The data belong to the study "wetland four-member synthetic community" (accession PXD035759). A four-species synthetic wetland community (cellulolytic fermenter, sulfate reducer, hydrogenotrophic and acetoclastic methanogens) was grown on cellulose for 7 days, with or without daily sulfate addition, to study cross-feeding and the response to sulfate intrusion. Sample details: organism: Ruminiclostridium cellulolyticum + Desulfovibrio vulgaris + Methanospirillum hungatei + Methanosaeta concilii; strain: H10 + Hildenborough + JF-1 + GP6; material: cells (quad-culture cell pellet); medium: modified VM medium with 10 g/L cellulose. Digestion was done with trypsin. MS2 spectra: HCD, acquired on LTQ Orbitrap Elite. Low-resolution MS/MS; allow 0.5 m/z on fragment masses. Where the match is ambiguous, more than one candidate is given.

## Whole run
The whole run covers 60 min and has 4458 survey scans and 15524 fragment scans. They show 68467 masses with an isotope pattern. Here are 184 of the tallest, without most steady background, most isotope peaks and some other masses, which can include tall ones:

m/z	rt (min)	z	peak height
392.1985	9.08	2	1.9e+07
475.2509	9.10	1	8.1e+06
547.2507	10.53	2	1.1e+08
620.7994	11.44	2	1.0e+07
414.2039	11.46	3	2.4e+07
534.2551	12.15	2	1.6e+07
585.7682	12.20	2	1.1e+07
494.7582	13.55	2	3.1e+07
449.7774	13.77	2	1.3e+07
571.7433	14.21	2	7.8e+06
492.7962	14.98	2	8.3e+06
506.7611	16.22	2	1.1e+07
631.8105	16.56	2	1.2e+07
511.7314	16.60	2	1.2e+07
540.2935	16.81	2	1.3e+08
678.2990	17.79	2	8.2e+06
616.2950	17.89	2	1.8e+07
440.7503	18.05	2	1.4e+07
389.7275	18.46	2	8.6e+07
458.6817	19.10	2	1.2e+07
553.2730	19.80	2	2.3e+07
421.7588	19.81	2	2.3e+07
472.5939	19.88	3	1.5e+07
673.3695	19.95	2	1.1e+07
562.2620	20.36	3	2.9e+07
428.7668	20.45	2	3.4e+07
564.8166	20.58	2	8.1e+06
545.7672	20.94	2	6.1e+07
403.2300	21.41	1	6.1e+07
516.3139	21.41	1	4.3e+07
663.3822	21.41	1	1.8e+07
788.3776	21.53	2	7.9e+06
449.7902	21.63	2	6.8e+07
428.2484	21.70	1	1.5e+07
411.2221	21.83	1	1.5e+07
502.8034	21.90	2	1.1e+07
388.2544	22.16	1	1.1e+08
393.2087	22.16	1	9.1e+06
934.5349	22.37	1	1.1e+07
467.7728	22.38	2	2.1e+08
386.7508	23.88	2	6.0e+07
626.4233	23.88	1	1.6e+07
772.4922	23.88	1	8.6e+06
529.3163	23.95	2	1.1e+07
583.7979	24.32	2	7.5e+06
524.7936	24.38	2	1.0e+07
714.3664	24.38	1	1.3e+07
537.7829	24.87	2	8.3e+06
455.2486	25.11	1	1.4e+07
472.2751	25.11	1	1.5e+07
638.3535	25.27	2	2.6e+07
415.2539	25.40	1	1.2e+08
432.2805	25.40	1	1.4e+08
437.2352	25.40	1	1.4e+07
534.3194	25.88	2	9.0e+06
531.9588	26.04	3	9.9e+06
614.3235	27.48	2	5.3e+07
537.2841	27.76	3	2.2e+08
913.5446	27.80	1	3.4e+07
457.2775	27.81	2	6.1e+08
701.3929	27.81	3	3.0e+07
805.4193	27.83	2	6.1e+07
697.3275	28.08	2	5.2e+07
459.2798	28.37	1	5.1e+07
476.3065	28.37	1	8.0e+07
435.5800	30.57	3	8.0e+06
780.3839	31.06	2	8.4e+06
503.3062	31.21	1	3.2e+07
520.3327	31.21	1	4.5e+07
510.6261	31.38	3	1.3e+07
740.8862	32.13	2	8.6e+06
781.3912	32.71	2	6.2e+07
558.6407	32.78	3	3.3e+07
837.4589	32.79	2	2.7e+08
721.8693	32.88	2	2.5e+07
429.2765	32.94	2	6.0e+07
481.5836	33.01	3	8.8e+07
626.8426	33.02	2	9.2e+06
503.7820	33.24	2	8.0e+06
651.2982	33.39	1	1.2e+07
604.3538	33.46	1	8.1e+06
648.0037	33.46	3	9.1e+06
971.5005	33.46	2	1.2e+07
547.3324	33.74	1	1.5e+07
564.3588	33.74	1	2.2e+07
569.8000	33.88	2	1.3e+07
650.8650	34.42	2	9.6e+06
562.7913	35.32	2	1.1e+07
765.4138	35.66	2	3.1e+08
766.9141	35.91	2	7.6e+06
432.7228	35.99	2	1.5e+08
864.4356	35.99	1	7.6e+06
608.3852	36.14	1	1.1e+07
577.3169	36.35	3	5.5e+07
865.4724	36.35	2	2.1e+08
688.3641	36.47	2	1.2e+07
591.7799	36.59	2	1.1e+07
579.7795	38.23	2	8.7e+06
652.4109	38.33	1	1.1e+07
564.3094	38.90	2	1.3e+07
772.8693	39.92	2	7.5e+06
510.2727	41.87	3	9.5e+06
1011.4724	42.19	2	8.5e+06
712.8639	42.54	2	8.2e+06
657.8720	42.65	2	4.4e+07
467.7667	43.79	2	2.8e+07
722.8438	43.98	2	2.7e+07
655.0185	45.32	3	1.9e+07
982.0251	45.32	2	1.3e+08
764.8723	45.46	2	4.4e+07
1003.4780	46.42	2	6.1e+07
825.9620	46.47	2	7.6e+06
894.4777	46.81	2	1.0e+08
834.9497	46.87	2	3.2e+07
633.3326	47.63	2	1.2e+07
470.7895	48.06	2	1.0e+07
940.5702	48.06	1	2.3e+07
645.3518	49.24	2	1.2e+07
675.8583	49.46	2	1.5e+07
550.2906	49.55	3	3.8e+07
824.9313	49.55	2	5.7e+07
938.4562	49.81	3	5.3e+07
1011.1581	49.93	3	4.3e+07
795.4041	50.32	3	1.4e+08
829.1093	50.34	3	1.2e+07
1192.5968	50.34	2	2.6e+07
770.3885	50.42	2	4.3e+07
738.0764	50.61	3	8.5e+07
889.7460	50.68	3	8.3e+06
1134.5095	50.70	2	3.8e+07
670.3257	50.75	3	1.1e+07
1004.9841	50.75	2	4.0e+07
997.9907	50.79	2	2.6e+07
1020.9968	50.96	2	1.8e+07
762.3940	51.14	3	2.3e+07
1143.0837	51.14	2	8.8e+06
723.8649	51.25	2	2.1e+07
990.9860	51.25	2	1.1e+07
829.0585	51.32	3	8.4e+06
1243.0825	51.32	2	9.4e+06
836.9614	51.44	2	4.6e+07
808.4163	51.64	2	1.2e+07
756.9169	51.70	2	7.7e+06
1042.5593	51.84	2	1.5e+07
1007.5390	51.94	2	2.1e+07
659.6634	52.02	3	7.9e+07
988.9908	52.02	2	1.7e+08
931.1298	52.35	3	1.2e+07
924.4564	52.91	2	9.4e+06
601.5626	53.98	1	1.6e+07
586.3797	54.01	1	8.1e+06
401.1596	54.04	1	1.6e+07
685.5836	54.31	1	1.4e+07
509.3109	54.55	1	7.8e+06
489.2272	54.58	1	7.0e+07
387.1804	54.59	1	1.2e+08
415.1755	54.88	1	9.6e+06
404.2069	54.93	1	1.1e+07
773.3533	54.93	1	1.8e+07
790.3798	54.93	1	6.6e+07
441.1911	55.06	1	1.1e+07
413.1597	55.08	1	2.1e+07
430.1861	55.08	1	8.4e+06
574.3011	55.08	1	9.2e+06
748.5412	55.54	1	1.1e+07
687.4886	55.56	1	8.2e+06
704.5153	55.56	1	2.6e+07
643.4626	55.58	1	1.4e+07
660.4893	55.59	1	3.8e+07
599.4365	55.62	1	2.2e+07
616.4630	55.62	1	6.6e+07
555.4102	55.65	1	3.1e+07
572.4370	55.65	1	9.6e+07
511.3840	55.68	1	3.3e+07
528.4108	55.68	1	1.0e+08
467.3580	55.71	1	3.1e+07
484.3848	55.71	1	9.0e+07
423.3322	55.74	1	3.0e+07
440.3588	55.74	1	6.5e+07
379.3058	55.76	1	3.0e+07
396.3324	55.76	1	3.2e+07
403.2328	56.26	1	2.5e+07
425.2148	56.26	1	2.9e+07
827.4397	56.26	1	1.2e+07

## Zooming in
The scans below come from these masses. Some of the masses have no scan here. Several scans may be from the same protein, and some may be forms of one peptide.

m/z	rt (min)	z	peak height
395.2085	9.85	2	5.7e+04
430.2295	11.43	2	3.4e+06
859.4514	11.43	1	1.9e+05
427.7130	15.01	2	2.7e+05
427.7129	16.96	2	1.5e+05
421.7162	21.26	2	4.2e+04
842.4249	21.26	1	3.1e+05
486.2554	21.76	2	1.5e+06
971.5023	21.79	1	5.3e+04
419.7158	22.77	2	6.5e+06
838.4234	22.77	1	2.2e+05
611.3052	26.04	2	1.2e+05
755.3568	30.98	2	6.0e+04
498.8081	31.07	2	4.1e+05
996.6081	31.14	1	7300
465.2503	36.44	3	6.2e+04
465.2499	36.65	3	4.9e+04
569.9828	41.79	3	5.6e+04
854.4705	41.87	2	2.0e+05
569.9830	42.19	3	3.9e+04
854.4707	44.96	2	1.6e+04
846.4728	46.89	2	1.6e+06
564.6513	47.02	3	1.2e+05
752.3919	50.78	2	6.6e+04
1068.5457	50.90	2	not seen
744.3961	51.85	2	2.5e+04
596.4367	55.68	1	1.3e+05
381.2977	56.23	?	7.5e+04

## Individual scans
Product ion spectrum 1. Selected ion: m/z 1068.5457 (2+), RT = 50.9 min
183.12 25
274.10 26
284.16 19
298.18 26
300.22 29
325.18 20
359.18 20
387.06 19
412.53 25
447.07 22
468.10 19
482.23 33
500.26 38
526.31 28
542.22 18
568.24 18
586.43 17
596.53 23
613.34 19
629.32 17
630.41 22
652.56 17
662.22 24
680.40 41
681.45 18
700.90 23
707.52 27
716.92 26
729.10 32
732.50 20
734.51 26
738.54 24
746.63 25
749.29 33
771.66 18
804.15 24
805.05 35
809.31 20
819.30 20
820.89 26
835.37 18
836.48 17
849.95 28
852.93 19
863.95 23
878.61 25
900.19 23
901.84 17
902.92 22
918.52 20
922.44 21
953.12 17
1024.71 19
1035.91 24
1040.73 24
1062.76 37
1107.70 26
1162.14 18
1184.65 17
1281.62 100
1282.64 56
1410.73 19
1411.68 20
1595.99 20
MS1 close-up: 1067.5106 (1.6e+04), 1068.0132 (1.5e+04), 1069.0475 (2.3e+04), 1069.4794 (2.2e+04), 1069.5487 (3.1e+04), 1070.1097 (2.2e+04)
What each peak is: 468.10 (y4), 1040.73 (y10), 1184.65 (y12), 1281.62 (y13), 1410.73 (y14), 274.10 (b3), 387.06 (b4), 500.26 (b5), 613.34 (b6), 482.23 (b5-H2O), 359.18 (a4), 1282.64 (y13 M+1), 1411.68 (y14 M+1)
Rank 1: SDALLLLEPSGPGAEAFYTGK (0.99)
Protein: TPR/glycosyl transferase domain-containing protein (Ccel_2930, B8I8C4)

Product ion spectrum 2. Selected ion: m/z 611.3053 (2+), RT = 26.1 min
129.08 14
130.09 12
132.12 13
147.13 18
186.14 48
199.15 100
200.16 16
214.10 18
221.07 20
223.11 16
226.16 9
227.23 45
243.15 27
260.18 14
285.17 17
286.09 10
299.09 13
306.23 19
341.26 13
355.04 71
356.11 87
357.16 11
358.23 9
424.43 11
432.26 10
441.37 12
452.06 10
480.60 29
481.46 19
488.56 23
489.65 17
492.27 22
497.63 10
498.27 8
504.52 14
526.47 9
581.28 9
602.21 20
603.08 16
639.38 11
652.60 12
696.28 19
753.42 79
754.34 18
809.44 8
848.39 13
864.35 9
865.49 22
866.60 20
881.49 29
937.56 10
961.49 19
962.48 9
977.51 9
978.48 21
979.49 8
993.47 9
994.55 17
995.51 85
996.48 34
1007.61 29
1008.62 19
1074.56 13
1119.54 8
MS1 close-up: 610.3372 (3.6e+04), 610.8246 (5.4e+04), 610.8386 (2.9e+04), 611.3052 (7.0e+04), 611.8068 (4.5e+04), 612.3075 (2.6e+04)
What each peak is: 306.23 (y2), 492.27 (y4), 639.38 (y5), 696.28 (y6), 753.42 (y7), 881.49 (y8), 995.51 (y9), 227.23 (b2), 341.26 (b3), 526.47 (b5), 977.51 (y9-H2O), 978.48 (y9-NH3), 199.15 (a2), 441.37 (a4 or y8++), 754.34 (y7 M+1), 979.49 (y9-NH3 M+1), 996.48 (y9 M+1)
Rank 1: LINQGGFGEMR (0.99)
Protein: Ketol-acid reductoisomerase (NADP(+)) (ilvC, B8I1T8)

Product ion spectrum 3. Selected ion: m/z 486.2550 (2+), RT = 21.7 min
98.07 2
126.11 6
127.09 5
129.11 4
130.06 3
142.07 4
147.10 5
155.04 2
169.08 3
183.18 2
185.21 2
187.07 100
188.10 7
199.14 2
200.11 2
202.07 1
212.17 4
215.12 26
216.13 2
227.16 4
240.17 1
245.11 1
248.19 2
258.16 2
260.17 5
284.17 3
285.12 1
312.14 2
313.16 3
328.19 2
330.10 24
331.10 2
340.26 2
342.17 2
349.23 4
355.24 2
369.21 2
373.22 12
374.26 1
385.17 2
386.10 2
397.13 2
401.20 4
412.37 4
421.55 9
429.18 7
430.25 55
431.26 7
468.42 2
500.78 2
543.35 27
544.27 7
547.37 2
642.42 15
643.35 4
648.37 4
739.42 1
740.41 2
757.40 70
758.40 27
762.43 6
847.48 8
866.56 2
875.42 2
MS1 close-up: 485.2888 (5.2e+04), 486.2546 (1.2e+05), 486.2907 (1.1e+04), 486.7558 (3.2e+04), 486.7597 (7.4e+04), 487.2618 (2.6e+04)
What each peak is: 147.10 (y1), 373.22 (y3), 430.25 (y4), 543.35 (y5), 642.42 (y6), 757.40 (y7), 215.12 (b2), 330.10 (b3), 429.18 (b4), 129.11 (y1-H2O), 258.16 (y2-H2O), 355.24 (y3-H2O), 740.41 (y7-NH3), 312.14 (b3-H2O), 187.07 (a2), 401.20 (a4), 374.26 (y3 M+1), 431.26 (y4 M+1), 544.27 (y5 M+1), 643.35 (y6 M+1), 758.40 (y7 M+1)
Rank 1: DVDVLGPEK (0.99)
Protein: Heat shock protein DnaJ domain protein (Ccel_0397, B8I5W5)

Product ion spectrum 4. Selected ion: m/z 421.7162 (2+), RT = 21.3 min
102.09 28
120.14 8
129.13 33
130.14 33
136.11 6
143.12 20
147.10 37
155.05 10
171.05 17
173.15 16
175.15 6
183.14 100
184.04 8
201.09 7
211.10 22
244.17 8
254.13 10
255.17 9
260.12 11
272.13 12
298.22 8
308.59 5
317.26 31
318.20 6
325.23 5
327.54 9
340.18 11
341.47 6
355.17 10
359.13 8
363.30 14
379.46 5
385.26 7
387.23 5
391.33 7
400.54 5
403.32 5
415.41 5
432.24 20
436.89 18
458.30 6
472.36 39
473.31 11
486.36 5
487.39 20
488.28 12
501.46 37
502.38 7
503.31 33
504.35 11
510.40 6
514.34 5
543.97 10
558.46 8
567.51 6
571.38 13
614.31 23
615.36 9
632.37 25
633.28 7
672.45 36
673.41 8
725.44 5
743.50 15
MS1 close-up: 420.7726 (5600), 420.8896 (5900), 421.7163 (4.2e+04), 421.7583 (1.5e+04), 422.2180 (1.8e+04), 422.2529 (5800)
What each peak is: 147.10 (y1), 260.12 (y2), 317.26 (y3), 432.24 (y4), 503.31 (y5), 632.37 (y6), 211.10 (b2), 340.18 (b3), 129.13 (y1-H2O), 614.31 (y6-H2O), 183.14 (a2), 504.35 (y5 M+1), 615.36 (y6-H2O M+1), 633.28 (y6 M+1)
Rank 1: [-17.0265]-QVEADGLK (0.99)
Protein: Ketol-acid reductoisomerase (NADP(+)) (ilvC, B8I1T8)

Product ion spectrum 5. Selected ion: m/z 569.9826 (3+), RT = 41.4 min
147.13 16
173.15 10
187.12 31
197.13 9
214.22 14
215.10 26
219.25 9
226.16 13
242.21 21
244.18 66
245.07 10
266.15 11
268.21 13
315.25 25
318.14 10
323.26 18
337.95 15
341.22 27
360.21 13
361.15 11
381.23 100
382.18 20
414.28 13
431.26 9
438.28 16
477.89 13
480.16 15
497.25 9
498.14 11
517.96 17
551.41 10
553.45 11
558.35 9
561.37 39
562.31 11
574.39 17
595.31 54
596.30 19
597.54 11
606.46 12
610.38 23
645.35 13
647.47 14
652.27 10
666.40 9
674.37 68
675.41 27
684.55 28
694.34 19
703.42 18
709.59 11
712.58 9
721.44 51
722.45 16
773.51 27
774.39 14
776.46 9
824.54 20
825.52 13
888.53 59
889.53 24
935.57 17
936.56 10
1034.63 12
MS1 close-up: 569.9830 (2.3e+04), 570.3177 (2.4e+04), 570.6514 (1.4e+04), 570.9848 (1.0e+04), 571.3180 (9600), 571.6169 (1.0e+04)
What each peak is: 147.13 (y1), 244.18 (y2), 315.25 (y3), 414.28 (y4), 561.37 (y5), 674.37 (y6), 337.95 (y6++), 773.51 (y7), 888.53 (y8), 684.55 (y13++), 242.21 (b2), 341.22 (b3), 438.28 (b4), 606.46 (b6), 721.44 (b7), 935.57 (b9), 1034.63 (b10), 517.96 (b10++), 574.39 (b11++), 226.16 (y2-H2O), 323.26 (b3-H2O), 703.42 (b7-H2O), 214.22 (a2), 562.31 (y5 M+1), 675.41 (y6 M+1), 722.45 (b7 M+1), 774.39 (y7 M+1), 889.53 (y8 M+1), 936.56 (b9 M+1)
Rank 1: QIVPPADVDVIM[+15.9949]VAPK (0.99)
Protein: Ketol-acid reductoisomerase (NADP(+)) (ilvC, B8I1T8)

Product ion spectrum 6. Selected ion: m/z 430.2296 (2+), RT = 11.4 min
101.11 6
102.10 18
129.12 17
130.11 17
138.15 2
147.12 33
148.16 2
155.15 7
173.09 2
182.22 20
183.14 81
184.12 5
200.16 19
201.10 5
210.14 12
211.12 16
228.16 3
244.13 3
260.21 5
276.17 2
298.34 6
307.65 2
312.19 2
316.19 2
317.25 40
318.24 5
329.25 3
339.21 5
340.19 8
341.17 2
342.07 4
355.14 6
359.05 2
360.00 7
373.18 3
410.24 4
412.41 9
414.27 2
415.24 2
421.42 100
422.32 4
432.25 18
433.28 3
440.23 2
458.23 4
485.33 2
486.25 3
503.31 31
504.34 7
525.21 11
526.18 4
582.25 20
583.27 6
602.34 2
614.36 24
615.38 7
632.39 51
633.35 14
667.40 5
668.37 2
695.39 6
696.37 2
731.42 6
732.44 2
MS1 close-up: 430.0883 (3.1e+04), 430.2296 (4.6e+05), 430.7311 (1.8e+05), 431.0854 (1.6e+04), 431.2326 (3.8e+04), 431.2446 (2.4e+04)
Relative to scan 4, this peptide measures about 17.03 Da heavier. Recurring here: scan 4's y1, y2, y3, y4, y5 and y6. Shifted by that mass: scan 4's b2 to 228.16.
What each peak is: 147.12 (y1), 260.21 (y2), 317.25 (y3), 432.25 (y4), 503.31 (y5), 632.39 (y6), 731.42 (y7), 228.16 (b2), 129.12 (y1-H2O), 130.11 (y1-NH3), 414.27 (y4-H2O), 485.33 (y5-H2O), 486.25 (y5-NH3), 614.36 (y6-H2O), 210.14 (b2-H2O), 211.12 (b2-NH3), 339.21 (b3-H2O), 340.19 (b3-NH3), 410.24 (b4-H2O), 525.21 (b5-H2O), 582.25 (b6-H2O), 695.39 (b7-H2O), 101.11 (a1), 200.16 (a2), 329.25 (a3), 421.42 (parent-H2O++), 433.28 (y4 M+1), 504.34 (y5 M+1), 633.35 (y6 M+1), 732.44 (y7 M+1)
Rank 1: QVEADGLK (0.99)
Protein: Ketol-acid reductoisomerase (NADP(+)) (ilvC, B8I1T8)

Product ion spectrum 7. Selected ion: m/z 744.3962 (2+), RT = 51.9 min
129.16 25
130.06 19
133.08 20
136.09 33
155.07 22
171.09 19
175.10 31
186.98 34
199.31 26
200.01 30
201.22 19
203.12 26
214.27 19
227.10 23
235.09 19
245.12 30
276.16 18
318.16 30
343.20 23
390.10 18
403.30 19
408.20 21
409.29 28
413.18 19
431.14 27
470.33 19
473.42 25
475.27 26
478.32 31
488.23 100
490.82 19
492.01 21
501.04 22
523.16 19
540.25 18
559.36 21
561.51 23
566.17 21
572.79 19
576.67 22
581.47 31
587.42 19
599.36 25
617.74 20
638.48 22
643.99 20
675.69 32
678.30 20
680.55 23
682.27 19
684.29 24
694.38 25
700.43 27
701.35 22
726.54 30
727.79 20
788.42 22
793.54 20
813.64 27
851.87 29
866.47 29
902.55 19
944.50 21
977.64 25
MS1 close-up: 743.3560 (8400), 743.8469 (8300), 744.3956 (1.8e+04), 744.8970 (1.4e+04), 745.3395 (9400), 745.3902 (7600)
What each peak is: 276.16 (y2), 488.23 (y4), 587.42 (y5), 700.43 (y6), 813.64 (y7), 944.50 (y8), 203.12 (b2), 318.16 (b3), 431.14 (b4), 788.42 (b7), 129.16 (y1-H2O), 413.18 (b4-H2O), 175.10 (a2), 403.30 (a4)
Rank 1: MADIIMILVPDEK (0.99)
Protein: Ketol-acid reductoisomerase (NADP(+)) (ilvC, B8I1T8)

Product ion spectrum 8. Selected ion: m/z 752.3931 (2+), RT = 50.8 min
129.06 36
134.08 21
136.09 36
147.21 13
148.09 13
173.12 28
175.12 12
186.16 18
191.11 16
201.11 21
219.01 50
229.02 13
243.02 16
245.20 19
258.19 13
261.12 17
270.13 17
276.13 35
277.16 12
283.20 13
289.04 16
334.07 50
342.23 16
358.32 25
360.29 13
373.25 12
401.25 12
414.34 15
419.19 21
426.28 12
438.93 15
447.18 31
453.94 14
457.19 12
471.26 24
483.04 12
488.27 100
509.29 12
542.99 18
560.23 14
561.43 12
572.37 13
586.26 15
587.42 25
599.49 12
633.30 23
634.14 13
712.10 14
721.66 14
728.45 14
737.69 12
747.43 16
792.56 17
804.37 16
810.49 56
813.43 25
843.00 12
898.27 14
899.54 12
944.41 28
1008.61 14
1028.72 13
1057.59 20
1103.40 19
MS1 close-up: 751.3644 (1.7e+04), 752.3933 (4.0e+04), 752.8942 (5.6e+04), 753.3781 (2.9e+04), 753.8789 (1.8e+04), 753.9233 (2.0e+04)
Relative to scan 7, this peptide measures about 15.99 Da heavier. The peaks in common include that scan's y2, y4, y5, y7 and y8. Shifted by that mass: that scan's b2 to 219.01, b3 to 334.07, b4 to 447.18, b7 to 804.37.
What each peak is: 147.21 (y1), 276.13 (y2), 488.27 (y4), 587.42 (y5), 813.43 (y7), 944.41 (y8), 1057.59 (y9), 219.01 (b2), 334.07 (b3), 447.18 (b4), 560.23 (b5), 804.37 (b7), 129.06 (y1-H2O), 201.11 (b2-H2O), 899.54 (b8-H2O), 191.11 (a2), 419.19 (a4)
Rank 1: M[+15.9949]ADIIMILVPDEK (0.99)
Protein: Ketol-acid reductoisomerase (NADP(+)) (ilvC, B8I1T8)

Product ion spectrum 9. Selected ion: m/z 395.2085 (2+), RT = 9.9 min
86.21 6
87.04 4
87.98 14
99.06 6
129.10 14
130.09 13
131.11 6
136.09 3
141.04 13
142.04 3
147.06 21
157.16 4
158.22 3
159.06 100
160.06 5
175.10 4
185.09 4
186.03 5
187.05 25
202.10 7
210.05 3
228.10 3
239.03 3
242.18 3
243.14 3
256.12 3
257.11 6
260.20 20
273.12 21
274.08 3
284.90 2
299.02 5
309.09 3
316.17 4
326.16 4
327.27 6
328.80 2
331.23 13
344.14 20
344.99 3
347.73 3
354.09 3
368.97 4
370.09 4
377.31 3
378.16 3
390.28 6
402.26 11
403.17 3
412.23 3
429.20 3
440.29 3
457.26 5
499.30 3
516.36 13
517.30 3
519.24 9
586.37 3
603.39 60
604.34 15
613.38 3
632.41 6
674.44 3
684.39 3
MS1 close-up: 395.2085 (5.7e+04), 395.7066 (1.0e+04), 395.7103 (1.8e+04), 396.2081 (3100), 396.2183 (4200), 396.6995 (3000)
What each peak is: 147.06 (y1), 260.20 (y2), 331.23 (y3), 402.26 (y4), 516.36 (y5), 603.39 (y6), 674.44 (y7), 187.05 (b2), 129.10 (y1-H2O), 242.18 (y2-H2O), 499.30 (y5-NH3), 256.12 (b3-H2O), 87.98 (a1), 159.06 (a2), 403.17 (y4 M+1), 517.30 (y5 M+1), 604.34 (y6 M+1)
Rank 1: DASNAALK (0.99)
Protein: TPR/glycosyl transferase domain-containing protein (Ccel_2930, B8I8C4)

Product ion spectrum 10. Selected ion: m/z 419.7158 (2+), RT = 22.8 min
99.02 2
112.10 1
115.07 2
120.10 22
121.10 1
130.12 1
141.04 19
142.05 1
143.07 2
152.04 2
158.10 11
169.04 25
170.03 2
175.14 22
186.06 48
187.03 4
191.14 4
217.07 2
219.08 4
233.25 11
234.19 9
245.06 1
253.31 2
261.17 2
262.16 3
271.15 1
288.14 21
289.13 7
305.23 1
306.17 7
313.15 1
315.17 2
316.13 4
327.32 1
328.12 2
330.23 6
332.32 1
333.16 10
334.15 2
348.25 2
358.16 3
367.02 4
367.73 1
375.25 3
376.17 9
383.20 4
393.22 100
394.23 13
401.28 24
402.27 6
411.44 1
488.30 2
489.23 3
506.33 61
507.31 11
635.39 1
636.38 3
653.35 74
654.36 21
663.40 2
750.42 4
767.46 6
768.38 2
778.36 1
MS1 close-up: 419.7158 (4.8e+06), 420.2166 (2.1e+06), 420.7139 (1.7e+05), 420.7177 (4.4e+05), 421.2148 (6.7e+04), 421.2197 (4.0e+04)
What each peak is: 175.14 (y1), 306.17 (y2), 393.22 (y3), 506.33 (y4), 653.35 (y5), 767.46 (y6), 186.06 (b2), 333.16 (b3), 288.14 (y2-H2O), 376.17 (y3-NH3), 489.23 (y4-NH3), 750.42 (y6-NH3), 169.04 (b2-NH3), 316.13 (b3-NH3), 158.10 (a2 or y1-NH3), 120.10 (F immonium), 394.23 (y3 M+1), 507.31 (y4 M+1), 654.36 (y5 M+1), 768.38 (y6 M+1)
Rank 1: ANFISMR (0.99)
Protein: Ketol-acid reductoisomerase (NADP(+)) (ilvC, B8I1T8)

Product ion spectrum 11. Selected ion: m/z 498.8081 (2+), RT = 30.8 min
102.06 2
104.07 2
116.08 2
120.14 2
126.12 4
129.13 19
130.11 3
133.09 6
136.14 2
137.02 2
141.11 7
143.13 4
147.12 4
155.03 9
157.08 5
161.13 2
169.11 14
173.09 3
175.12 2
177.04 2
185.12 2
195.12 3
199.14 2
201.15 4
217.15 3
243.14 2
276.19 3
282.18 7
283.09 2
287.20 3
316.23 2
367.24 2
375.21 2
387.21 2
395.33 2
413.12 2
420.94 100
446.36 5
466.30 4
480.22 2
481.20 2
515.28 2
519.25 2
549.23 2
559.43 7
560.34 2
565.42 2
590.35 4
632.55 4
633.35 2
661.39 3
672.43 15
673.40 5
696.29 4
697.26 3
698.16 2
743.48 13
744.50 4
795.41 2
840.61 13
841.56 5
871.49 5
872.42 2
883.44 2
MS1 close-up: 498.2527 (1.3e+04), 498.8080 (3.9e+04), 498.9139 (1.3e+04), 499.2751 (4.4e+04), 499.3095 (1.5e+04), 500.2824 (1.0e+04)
What each peak is: 147.12 (y1), 276.19 (y2), 375.21 (y3), 446.36 (y4), 559.43 (y5), 672.43 (y6), 743.48 (y7), 840.61 (y8), 420.94 (y8++), 157.08 (b2), 129.13 (a2 or y1-H2O), 560.34 (y5 M+1), 673.40 (y6 M+1), 744.50 (y7 M+1), 841.56 (y8 M+1)
Rank 1: GVPALIAVEK (0.99)
Protein: Ketol-acid reductoisomerase (NADP(+)) (ilvC, B8I1T8)

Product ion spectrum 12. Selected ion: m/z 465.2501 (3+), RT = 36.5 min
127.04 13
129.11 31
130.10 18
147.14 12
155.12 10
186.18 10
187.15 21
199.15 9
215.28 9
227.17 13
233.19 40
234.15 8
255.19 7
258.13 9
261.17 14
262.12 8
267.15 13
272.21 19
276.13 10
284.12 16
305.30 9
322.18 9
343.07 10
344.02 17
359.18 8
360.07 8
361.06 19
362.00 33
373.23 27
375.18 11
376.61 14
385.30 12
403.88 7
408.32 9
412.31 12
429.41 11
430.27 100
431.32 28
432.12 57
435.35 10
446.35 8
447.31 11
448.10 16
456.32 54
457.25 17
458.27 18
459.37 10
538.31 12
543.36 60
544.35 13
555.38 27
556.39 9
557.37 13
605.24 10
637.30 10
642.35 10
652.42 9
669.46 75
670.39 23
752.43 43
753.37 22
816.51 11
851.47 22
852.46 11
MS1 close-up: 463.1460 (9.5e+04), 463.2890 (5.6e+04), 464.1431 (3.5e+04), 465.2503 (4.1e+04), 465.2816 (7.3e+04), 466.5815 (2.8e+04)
Against scan 3, the neutral mass is about 422.23 Da heavier. The peaks in common include scan 3's y1, y3, y4, y5 and y6. Moved by the same mass: scan 3's b2 to 637.30 (b5 here), b3 to 752.43 (b6 here), b4 to 851.47 (b7 here).
What each peak is: 147.14 (y1), 276.13 (y2), 373.23 (y3), 187.15 (y3++), 430.27 (y4), 543.36 (y5), 272.21 (y5++), 642.35 (y6), 538.31 (b4), 637.30 (b5), 752.43 (b6), 851.47 (b7), 129.11 (y1-H2O), 258.13 (y2-H2O), 267.15 (a2), 431.32 (y4 M+1), 544.35 (y5 M+1), 753.37 (b6 M+1), 852.46 (b7 M+1)
Rank 1: FFKDVDVLGPEK (0.99)
Protein: Heat shock protein DnaJ domain protein (Ccel_0397, B8I5W5)

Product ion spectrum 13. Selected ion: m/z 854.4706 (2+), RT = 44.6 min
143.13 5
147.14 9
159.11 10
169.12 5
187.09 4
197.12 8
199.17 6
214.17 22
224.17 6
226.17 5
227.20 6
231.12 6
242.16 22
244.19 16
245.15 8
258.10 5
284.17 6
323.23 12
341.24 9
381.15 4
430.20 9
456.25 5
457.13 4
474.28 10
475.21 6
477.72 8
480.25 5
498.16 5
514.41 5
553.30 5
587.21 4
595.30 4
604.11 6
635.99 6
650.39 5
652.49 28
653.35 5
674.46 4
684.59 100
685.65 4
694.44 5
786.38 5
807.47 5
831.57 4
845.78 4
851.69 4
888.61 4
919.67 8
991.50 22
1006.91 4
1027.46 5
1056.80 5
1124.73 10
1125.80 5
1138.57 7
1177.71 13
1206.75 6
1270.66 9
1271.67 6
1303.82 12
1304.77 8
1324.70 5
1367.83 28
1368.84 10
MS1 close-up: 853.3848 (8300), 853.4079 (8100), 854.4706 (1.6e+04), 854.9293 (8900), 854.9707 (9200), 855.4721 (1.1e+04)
Same neutral mass as scan 5, at another charge, but 3 min later. The peaks in common include that scan's b2, b3, y1, y2, y6, y8 and y13++.
What each peak is: 147.14 (y1), 244.19 (y2), 674.46 (y6), 888.61 (y8), 1270.66 (y12), 635.99 (y12++), 1367.83 (y13), 684.59 (y13++), 242.16 (b2), 341.24 (b3), 226.17 (y2-H2O), 227.20 (y2-NH3), 224.17 (b2-H2O), 323.23 (b3-H2O), 214.17 (a2), 1271.67 (y12 M+1), 1368.84 (y13 M+1)
Rank 1: QIVPPADVDVIM[+15.9949]VAPK (0.98)
Protein: Ketol-acid reductoisomerase (NADP(+)) (ilvC, B8I1T8)

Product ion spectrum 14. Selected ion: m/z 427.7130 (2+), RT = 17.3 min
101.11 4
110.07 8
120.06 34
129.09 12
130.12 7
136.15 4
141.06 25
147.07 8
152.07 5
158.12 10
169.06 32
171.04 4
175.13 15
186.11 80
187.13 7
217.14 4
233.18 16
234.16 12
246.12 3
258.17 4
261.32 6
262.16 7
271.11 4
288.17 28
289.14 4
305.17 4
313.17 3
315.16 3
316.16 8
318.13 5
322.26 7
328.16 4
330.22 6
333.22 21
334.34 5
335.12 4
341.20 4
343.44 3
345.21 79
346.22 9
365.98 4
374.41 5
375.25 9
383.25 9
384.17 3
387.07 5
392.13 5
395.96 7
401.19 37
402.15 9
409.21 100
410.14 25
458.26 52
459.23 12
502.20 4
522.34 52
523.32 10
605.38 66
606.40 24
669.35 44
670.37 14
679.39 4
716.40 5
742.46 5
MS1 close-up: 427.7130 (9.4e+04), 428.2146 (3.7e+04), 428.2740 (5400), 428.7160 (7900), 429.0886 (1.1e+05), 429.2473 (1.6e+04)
Against scan 10, this peptide measures about 15.99 Da heavier. Shared peaks include that scan's b2, b3 and y1. Shifted by that mass: scan 10's y2 to 322.26, y3 to 409.21, y4 to 522.34, y5 to 669.35.
What each peak is: 175.13 (y1), 322.26 (y2), 409.21 (y3), 522.34 (y4), 669.35 (y5), 186.11 (b2), 333.22 (b3), 383.25 (y6-H2O++), 169.06 (b2-NH3), 315.16 (b3-H2O), 316.16 (b3-NH3), 158.12 (a2 or y1-NH3), 120.06 (F immonium), 410.14 (y3 M+1), 523.32 (y4 M+1), 670.37 (y5 M+1)
Rank 1: ANFISM[+15.9949]R (0.99)
Protein: Ketol-acid reductoisomerase (NADP(+)) (ilvC, B8I1T8)

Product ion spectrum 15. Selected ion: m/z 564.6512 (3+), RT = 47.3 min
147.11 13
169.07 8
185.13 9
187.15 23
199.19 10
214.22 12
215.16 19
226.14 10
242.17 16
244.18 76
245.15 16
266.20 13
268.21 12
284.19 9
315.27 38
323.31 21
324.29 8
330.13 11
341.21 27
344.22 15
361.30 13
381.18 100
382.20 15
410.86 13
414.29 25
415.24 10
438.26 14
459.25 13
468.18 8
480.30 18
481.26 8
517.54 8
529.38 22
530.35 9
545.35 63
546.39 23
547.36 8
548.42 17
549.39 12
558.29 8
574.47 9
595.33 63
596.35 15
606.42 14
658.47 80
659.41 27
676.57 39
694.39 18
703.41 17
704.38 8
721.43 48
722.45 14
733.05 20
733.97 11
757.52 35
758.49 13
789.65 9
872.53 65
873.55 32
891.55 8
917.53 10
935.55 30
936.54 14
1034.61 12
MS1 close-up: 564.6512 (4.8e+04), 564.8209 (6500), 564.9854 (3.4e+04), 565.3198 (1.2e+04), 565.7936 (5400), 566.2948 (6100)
Compared with scan 5, the neutral mass is about 15.99 Da lighter. Recurring here: scan 5's b7, b9, b10, b11++, y1, y2, y3 and y4. Moved by the same mass, divided by the ion's charge: that scan's y5 to 545.35, y6 to 658.47, y7 to 757.52, y8 to 872.53, y13++ to 676.57.
What each peak is: 147.11 (y1), 244.18 (y2), 315.27 (y3), 414.29 (y4), 545.35 (y5), 658.47 (y6), 757.52 (y7), 872.53 (y8), 676.57 (y13++), 242.17 (b2), 341.21 (b3), 438.26 (b4), 606.42 (b6), 721.43 (b7), 410.86 (b8++), 935.55 (b9), 1034.61 (b10), 574.47 (b11++), 703.41 (b7-H2O), 917.53 (b9-H2O), 459.25 (b9-H2O++), 214.22 (a2), 546.39 (y5 M+1), 659.41 (y6 M+1), 722.45 (b7 M+1), 758.49 (y7 M+1), 873.55 (y8 M+1), 936.54 (b9 M+1)
Rank 1: QIVPPADVDVIMVAPK (0.99)
Protein: Ketol-acid reductoisomerase (NADP(+)) (ilvC, B8I1T8)

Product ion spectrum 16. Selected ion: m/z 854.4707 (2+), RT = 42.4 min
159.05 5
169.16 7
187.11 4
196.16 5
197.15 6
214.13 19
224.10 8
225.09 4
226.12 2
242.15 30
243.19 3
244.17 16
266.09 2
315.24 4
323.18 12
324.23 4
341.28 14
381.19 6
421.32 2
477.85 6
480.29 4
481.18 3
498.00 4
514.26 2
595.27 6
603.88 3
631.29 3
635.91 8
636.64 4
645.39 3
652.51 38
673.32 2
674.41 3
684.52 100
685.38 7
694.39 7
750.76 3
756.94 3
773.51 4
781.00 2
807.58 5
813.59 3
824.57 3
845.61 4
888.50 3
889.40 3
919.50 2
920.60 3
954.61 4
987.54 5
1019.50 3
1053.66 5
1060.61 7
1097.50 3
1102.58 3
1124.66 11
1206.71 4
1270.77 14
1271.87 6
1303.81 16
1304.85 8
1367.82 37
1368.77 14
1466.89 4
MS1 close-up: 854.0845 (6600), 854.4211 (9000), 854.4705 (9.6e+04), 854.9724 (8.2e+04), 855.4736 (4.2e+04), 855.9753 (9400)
Same precursor as scan 13, but 2 min earlier. The peaks in common include scan 13's b3, y2, y6, y8, y12, y12++, y13 and y13++.
What each peak is: 244.17 (y2), 315.24 (y3), 674.41 (y6), 773.51 (y7), 888.50 (y8), 987.54 (y9), 1102.58 (y10), 1270.77 (y12), 635.91 (y12++), 1367.82 (y13), 684.52 (y13++), 1466.89 (y14), 242.15 (b2), 341.28 (b3), 224.10 (b2-H2O), 323.18 (b3-H2O), 421.32 (b4-NH3), 214.13 (a2), 845.61 (parent-H2O++), 1271.87 (y12 M+1), 1368.77 (y13 M+1)
Rank 1: QIVPPADVDVIM[+15.9949]VAPK (0.99)
Protein: Ketol-acid reductoisomerase (NADP(+)) (ilvC, B8I1T8)

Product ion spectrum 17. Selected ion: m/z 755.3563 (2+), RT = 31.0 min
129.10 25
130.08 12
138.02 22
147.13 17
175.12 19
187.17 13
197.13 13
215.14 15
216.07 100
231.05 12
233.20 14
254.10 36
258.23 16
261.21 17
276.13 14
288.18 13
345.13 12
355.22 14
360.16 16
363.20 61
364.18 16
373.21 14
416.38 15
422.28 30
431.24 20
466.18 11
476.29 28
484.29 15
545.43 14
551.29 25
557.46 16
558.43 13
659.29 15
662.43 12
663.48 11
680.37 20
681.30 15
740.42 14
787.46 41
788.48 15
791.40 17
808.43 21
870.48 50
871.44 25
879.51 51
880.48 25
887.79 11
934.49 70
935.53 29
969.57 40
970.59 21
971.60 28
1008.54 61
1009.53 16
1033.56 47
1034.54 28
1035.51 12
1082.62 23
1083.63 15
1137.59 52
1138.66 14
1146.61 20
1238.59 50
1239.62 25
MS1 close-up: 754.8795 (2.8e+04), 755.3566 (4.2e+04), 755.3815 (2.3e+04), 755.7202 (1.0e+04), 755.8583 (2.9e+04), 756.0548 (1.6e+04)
What each peak is: 147.13 (y1), 422.28 (y3), 551.29 (y4), 680.37 (y5), 808.43 (y6), 879.51 (y7), 1008.54 (y8), 1137.59 (y9), 1238.59 (y10), 373.21 (b4), 258.23 (y2-NH3), 791.40 (y6-NH3), 254.10 (b3-H2O), 355.22 (b4-H2O), 484.29 (b5-H2O), 880.48 (y7 M+1), 1009.53 (y8 M+1), 1138.66 (y9 M+1), 1239.62 (y10 M+1)
Rank 1: GTLTEEAQEEFQK (0.99)
Protein: Heat shock protein DnaJ domain protein (Ccel_0397, B8I5W5)

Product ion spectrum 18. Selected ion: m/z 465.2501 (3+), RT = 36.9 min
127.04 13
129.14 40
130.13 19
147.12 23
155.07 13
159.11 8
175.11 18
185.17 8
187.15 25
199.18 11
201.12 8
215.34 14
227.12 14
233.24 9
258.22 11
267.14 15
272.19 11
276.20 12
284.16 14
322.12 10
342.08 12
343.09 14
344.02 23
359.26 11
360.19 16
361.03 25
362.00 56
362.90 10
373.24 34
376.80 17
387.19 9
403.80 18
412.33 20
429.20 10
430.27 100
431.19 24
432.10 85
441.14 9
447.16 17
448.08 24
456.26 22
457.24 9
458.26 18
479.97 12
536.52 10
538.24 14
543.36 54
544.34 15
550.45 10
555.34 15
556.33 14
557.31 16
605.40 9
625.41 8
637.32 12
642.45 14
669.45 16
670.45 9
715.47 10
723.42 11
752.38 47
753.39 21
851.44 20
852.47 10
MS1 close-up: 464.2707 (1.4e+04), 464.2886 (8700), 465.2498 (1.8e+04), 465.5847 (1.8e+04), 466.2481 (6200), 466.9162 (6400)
The same precursor as scan 12 and at about the same time. Shared peaks include scan 12's y1, y2, y3, y3++, y4, y5, y5++ and y6.
What each peak is: 147.12 (y1), 276.20 (y2), 373.24 (y3), 187.15 (y3++), 430.27 (y4), 543.36 (y5), 272.19 (y5++), 642.45 (y6), 550.45 (y10++), 538.24 (b4), 637.32 (b5), 752.38 (b6), 376.80 (b6++), 851.44 (b7), 129.14 (y1-H2O), 625.41 (y6-NH3), 267.14 (a2), 431.19 (y4 M+1), 544.34 (y5 M+1), 753.39 (b6 M+1), 852.47 (b7 M+1)
Rank 1: FFKDVDVLGPEK (0.99)
Protein: Heat shock protein DnaJ domain protein (Ccel_0397, B8I5W5)

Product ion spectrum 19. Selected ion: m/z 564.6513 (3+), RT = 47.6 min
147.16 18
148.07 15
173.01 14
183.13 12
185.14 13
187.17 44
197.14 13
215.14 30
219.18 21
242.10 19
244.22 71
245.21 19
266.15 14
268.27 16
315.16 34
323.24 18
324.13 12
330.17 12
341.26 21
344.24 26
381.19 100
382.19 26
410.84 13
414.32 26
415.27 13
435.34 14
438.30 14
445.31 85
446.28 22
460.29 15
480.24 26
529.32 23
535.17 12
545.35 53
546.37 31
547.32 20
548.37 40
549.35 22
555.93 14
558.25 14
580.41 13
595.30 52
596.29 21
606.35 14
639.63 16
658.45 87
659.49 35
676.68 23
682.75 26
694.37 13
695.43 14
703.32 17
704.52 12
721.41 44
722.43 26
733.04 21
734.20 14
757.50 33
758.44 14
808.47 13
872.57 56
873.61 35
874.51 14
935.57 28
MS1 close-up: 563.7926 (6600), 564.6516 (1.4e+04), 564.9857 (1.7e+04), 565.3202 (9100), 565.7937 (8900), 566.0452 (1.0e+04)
The same precursor as scan 15 and at about the same time. Shared peaks include scan 15's y2, y3, y4, y5, y6, y7, y8 and y13++.
What each peak is: 147.16 (y1), 244.22 (y2), 315.16 (y3), 414.32 (y4), 545.35 (y5), 658.45 (y6), 757.50 (y7), 872.57 (y8), 676.68 (y13++), 242.10 (b2), 341.26 (b3), 438.30 (b4), 606.35 (b6), 721.41 (b7), 410.84 (b8++), 935.57 (b9), 323.24 (b3-H2O), 659.49 (y6 M+1), 722.43 (b7 M+1), 758.44 (y7 M+1), 873.61 (y8 M+1)
Rank 1: QIVPPADVDVIMVAPK (0.99)
Protein: Ketol-acid reductoisomerase (NADP(+)) (ilvC, B8I1T8)

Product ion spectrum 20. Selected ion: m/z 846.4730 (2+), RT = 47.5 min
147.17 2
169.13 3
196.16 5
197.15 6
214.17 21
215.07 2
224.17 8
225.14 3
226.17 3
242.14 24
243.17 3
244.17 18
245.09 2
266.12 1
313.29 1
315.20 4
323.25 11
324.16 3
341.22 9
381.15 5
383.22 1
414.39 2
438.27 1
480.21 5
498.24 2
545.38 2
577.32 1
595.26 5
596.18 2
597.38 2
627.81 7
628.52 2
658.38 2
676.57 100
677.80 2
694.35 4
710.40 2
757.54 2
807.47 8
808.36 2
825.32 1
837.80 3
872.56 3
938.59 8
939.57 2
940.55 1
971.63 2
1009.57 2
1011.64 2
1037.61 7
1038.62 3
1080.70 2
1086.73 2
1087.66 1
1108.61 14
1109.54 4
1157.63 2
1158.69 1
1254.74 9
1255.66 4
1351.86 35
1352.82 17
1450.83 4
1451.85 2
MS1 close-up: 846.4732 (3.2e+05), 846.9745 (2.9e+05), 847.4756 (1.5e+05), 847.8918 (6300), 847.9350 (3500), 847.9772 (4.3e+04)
The same neutral mass as scan 15, at another charge and at about the same time. Shared peaks include that scan's b4, y1, y2, y3, y6, y7, y8 and y13++.
What each peak is: 147.17 (y1), 244.17 (y2), 315.20 (y3), 658.38 (y6), 757.54 (y7), 872.56 (y8), 971.63 (y9), 1157.63 (y11), 1254.74 (y12), 627.81 (y12++), 1351.86 (y13), 676.57 (y13++), 1450.83 (y14), 242.14 (b2), 341.22 (b3), 438.27 (b4), 224.17 (b2-H2O), 323.25 (b3-H2O), 214.17 (a2), 1158.69 (y11 M+1), 1255.66 (y12 M+1), 1352.82 (y13 M+1), 1451.85 (y14 M+1)
Rank 1: QIVPPADVDVIMVAPK (0.99)
Protein: Ketol-acid reductoisomerase (NADP(+)) (ilvC, B8I1T8)

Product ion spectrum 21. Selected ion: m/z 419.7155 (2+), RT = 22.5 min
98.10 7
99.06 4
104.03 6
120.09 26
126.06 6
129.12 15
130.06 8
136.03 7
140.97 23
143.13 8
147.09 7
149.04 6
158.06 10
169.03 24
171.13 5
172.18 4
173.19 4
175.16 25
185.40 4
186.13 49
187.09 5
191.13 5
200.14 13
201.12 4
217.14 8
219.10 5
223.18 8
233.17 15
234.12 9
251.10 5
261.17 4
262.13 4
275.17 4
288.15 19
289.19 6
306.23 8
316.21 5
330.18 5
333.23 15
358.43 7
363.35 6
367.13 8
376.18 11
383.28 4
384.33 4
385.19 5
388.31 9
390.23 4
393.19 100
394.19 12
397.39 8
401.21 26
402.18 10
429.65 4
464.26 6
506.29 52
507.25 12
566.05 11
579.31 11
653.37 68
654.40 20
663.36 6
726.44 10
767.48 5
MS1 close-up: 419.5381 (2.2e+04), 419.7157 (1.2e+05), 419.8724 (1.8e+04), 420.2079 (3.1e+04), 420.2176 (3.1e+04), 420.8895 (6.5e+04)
Same precursor as scan 10 and at about the same time. The peaks in common include that scan's b2, b3, y1, y2, y3, y4, y5 and y6.
What each peak is: 175.16 (y1), 306.23 (y2), 393.19 (y3), 506.29 (y4), 653.37 (y5), 767.48 (y6), 186.13 (b2), 333.23 (b3), 288.15 (y2-H2O), 376.18 (y3-NH3), 169.03 (b2-NH3), 316.21 (b3-NH3), 158.06 (a2 or y1-NH3), 104.03 (M immonium), 120.09 (F immonium), 394.19 (y3 M+1), 507.25 (y4 M+1), 654.40 (y5 M+1)
Rank 1: ANFISMR (0.99)
Protein: Ketol-acid reductoisomerase (NADP(+)) (ilvC, B8I1T8)

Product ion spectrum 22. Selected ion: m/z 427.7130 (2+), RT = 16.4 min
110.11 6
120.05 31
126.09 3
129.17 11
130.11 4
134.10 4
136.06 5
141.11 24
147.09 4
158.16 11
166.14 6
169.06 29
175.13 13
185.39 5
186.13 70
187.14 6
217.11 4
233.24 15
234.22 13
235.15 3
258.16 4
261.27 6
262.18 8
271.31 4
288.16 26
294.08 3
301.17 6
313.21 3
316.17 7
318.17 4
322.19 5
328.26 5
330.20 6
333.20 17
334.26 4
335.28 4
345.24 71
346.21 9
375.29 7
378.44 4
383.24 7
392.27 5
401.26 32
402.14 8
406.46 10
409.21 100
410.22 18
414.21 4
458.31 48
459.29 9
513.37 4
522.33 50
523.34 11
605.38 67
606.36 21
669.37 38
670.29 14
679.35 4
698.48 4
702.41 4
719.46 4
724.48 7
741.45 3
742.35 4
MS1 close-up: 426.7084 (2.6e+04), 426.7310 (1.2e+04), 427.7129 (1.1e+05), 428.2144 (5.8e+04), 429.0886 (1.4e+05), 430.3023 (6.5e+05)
Same precursor as scan 14. Shared peaks include that scan's b2, b3, y1, y2, y3, y4 and y5.
What each peak is: 175.13 (y1), 322.19 (y2), 409.21 (y3), 522.33 (y4), 669.37 (y5), 186.13 (b2), 333.20 (b3), 169.06 (b2-NH3), 316.17 (b3-NH3), 158.16 (a2 or y1-NH3), 120.05 (F immonium), 410.22 (y3 M+1), 523.34 (y4 M+1), 670.29 (y5 M+1)
Rank 1: ANFISM[+15.9949]R (0.99)
Protein: Ketol-acid reductoisomerase (NADP(+)) (ilvC, B8I1T8)

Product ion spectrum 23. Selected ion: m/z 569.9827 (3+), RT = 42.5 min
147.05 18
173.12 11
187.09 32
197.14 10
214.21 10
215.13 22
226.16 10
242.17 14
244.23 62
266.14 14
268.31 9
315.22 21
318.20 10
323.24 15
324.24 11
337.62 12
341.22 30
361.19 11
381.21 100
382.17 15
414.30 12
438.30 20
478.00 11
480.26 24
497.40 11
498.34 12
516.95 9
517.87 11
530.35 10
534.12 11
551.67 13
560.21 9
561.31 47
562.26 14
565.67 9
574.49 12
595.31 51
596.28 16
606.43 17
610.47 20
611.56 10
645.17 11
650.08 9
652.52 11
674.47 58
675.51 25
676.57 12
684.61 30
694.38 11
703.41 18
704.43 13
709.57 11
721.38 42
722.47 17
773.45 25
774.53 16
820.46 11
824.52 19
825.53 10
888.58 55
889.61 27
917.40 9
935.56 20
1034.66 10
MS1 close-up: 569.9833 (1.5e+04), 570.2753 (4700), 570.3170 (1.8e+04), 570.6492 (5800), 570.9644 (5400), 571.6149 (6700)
Same precursor as scan 5. Shared peaks include that scan's y2, y3, y4, y5, y6, y7, y8 and y13++.
What each peak is: 147.05 (y1), 244.23 (y2), 315.22 (y3), 414.30 (y4), 561.31 (y5), 674.47 (y6), 773.45 (y7), 888.58 (y8), 684.61 (y13++), 242.17 (b2), 341.22 (b3), 438.30 (b4), 606.43 (b6), 721.38 (b7), 820.46 (b8), 935.56 (b9), 1034.66 (b10), 517.87 (b10++), 574.49 (b11++), 226.16 (y2-H2O), 323.24 (b3-H2O), 703.41 (b7-H2O), 214.21 (a2), 562.26 (y5 M+1), 675.51 (y6 M+1), 722.47 (b7 M+1), 774.53 (y7 M+1), 889.61 (y8 M+1)
Rank 1: QIVPPADVDVIM[+15.9949]VAPK (0.99)
Protein: Ketol-acid reductoisomerase (NADP(+)) (ilvC, B8I1T8)

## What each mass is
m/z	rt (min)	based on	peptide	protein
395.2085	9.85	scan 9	DASNAALK	TPR/glycosyl transferase domain-containing protein (B8I8C4)
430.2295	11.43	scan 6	QVEADGLK	ilvC
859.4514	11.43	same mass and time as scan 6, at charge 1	QVEADGLK	ilvC
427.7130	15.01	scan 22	ANFISM[+15.9949]R	ilvC
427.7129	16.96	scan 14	ANFISM[+15.9949]R	ilvC
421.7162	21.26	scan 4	[-17.0265]-QVEADGLK	ilvC
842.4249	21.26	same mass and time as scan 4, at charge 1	[-17.0265]-QVEADGLK	ilvC
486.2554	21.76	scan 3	DVDVLGPEK	Heat shock protein DnaJ domain protein (B8I5W5)
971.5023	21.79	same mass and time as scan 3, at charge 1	DVDVLGPEK	Heat shock protein DnaJ domain protein (B8I5W5)
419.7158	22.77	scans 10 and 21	ANFISMR	ilvC
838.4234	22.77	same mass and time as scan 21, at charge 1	ANFISMR	ilvC
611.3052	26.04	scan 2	LINQGGFGEMR	ilvC
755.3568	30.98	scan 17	GTLTEEAQEEFQK	Heat shock protein DnaJ domain protein (B8I5W5)
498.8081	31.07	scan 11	GVPALIAVEK	ilvC
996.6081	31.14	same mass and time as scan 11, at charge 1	GVPALIAVEK	ilvC
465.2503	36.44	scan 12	FFKDVDVLGPEK	Heat shock protein DnaJ domain protein (B8I5W5)
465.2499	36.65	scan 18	FFKDVDVLGPEK	Heat shock protein DnaJ domain protein (B8I5W5)
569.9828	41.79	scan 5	QIVPPADVDVIM[+15.9949]VAPK	ilvC
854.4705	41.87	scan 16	QIVPPADVDVIM[+15.9949]VAPK	ilvC
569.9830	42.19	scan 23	QIVPPADVDVIM[+15.9949]VAPK	ilvC
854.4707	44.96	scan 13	QIVPPADVDVIM[+15.9949]VAPK	ilvC
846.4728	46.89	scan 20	QIVPPADVDVIMVAPK	ilvC
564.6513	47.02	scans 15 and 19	QIVPPADVDVIMVAPK	ilvC
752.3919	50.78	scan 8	M[+15.9949]ADIIMILVPDEK	ilvC
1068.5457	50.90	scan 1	SDALLLLEPSGPGAEAFYTGK	TPR/glycosyl transferase domain-containing protein (B8I8C4)
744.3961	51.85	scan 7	MADIIMILVPDEK	ilvC
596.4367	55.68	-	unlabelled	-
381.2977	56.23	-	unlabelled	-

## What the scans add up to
- Scans 1 and 9: 2 peptides of TPR/glycosyl transferase domain-containing protein (Ccel_2930, B8I8C4). These scans cover residues 42-49 and 306-326 of its 415 residues.
- Scans 2, 4, 5, 6, 7, 8, 10, 11, 13, 14, 15, 16, 19, 20, 21, 22 and 23: 6 peptides of Ketol-acid reductoisomerase (NADP(+)) (ilvC, B8I1T8). These scans cover residues 56-63, 73-85, 116-131, 146-155, 238-248 and 301-307 of its 331 residues.
- Scans 3, 12, 17 and 18: 3 peptides of Heat shock protein DnaJ domain protein (Ccel_0397, B8I5W5). These scans cover residues 41-53 and 269-280 of its 303 residues.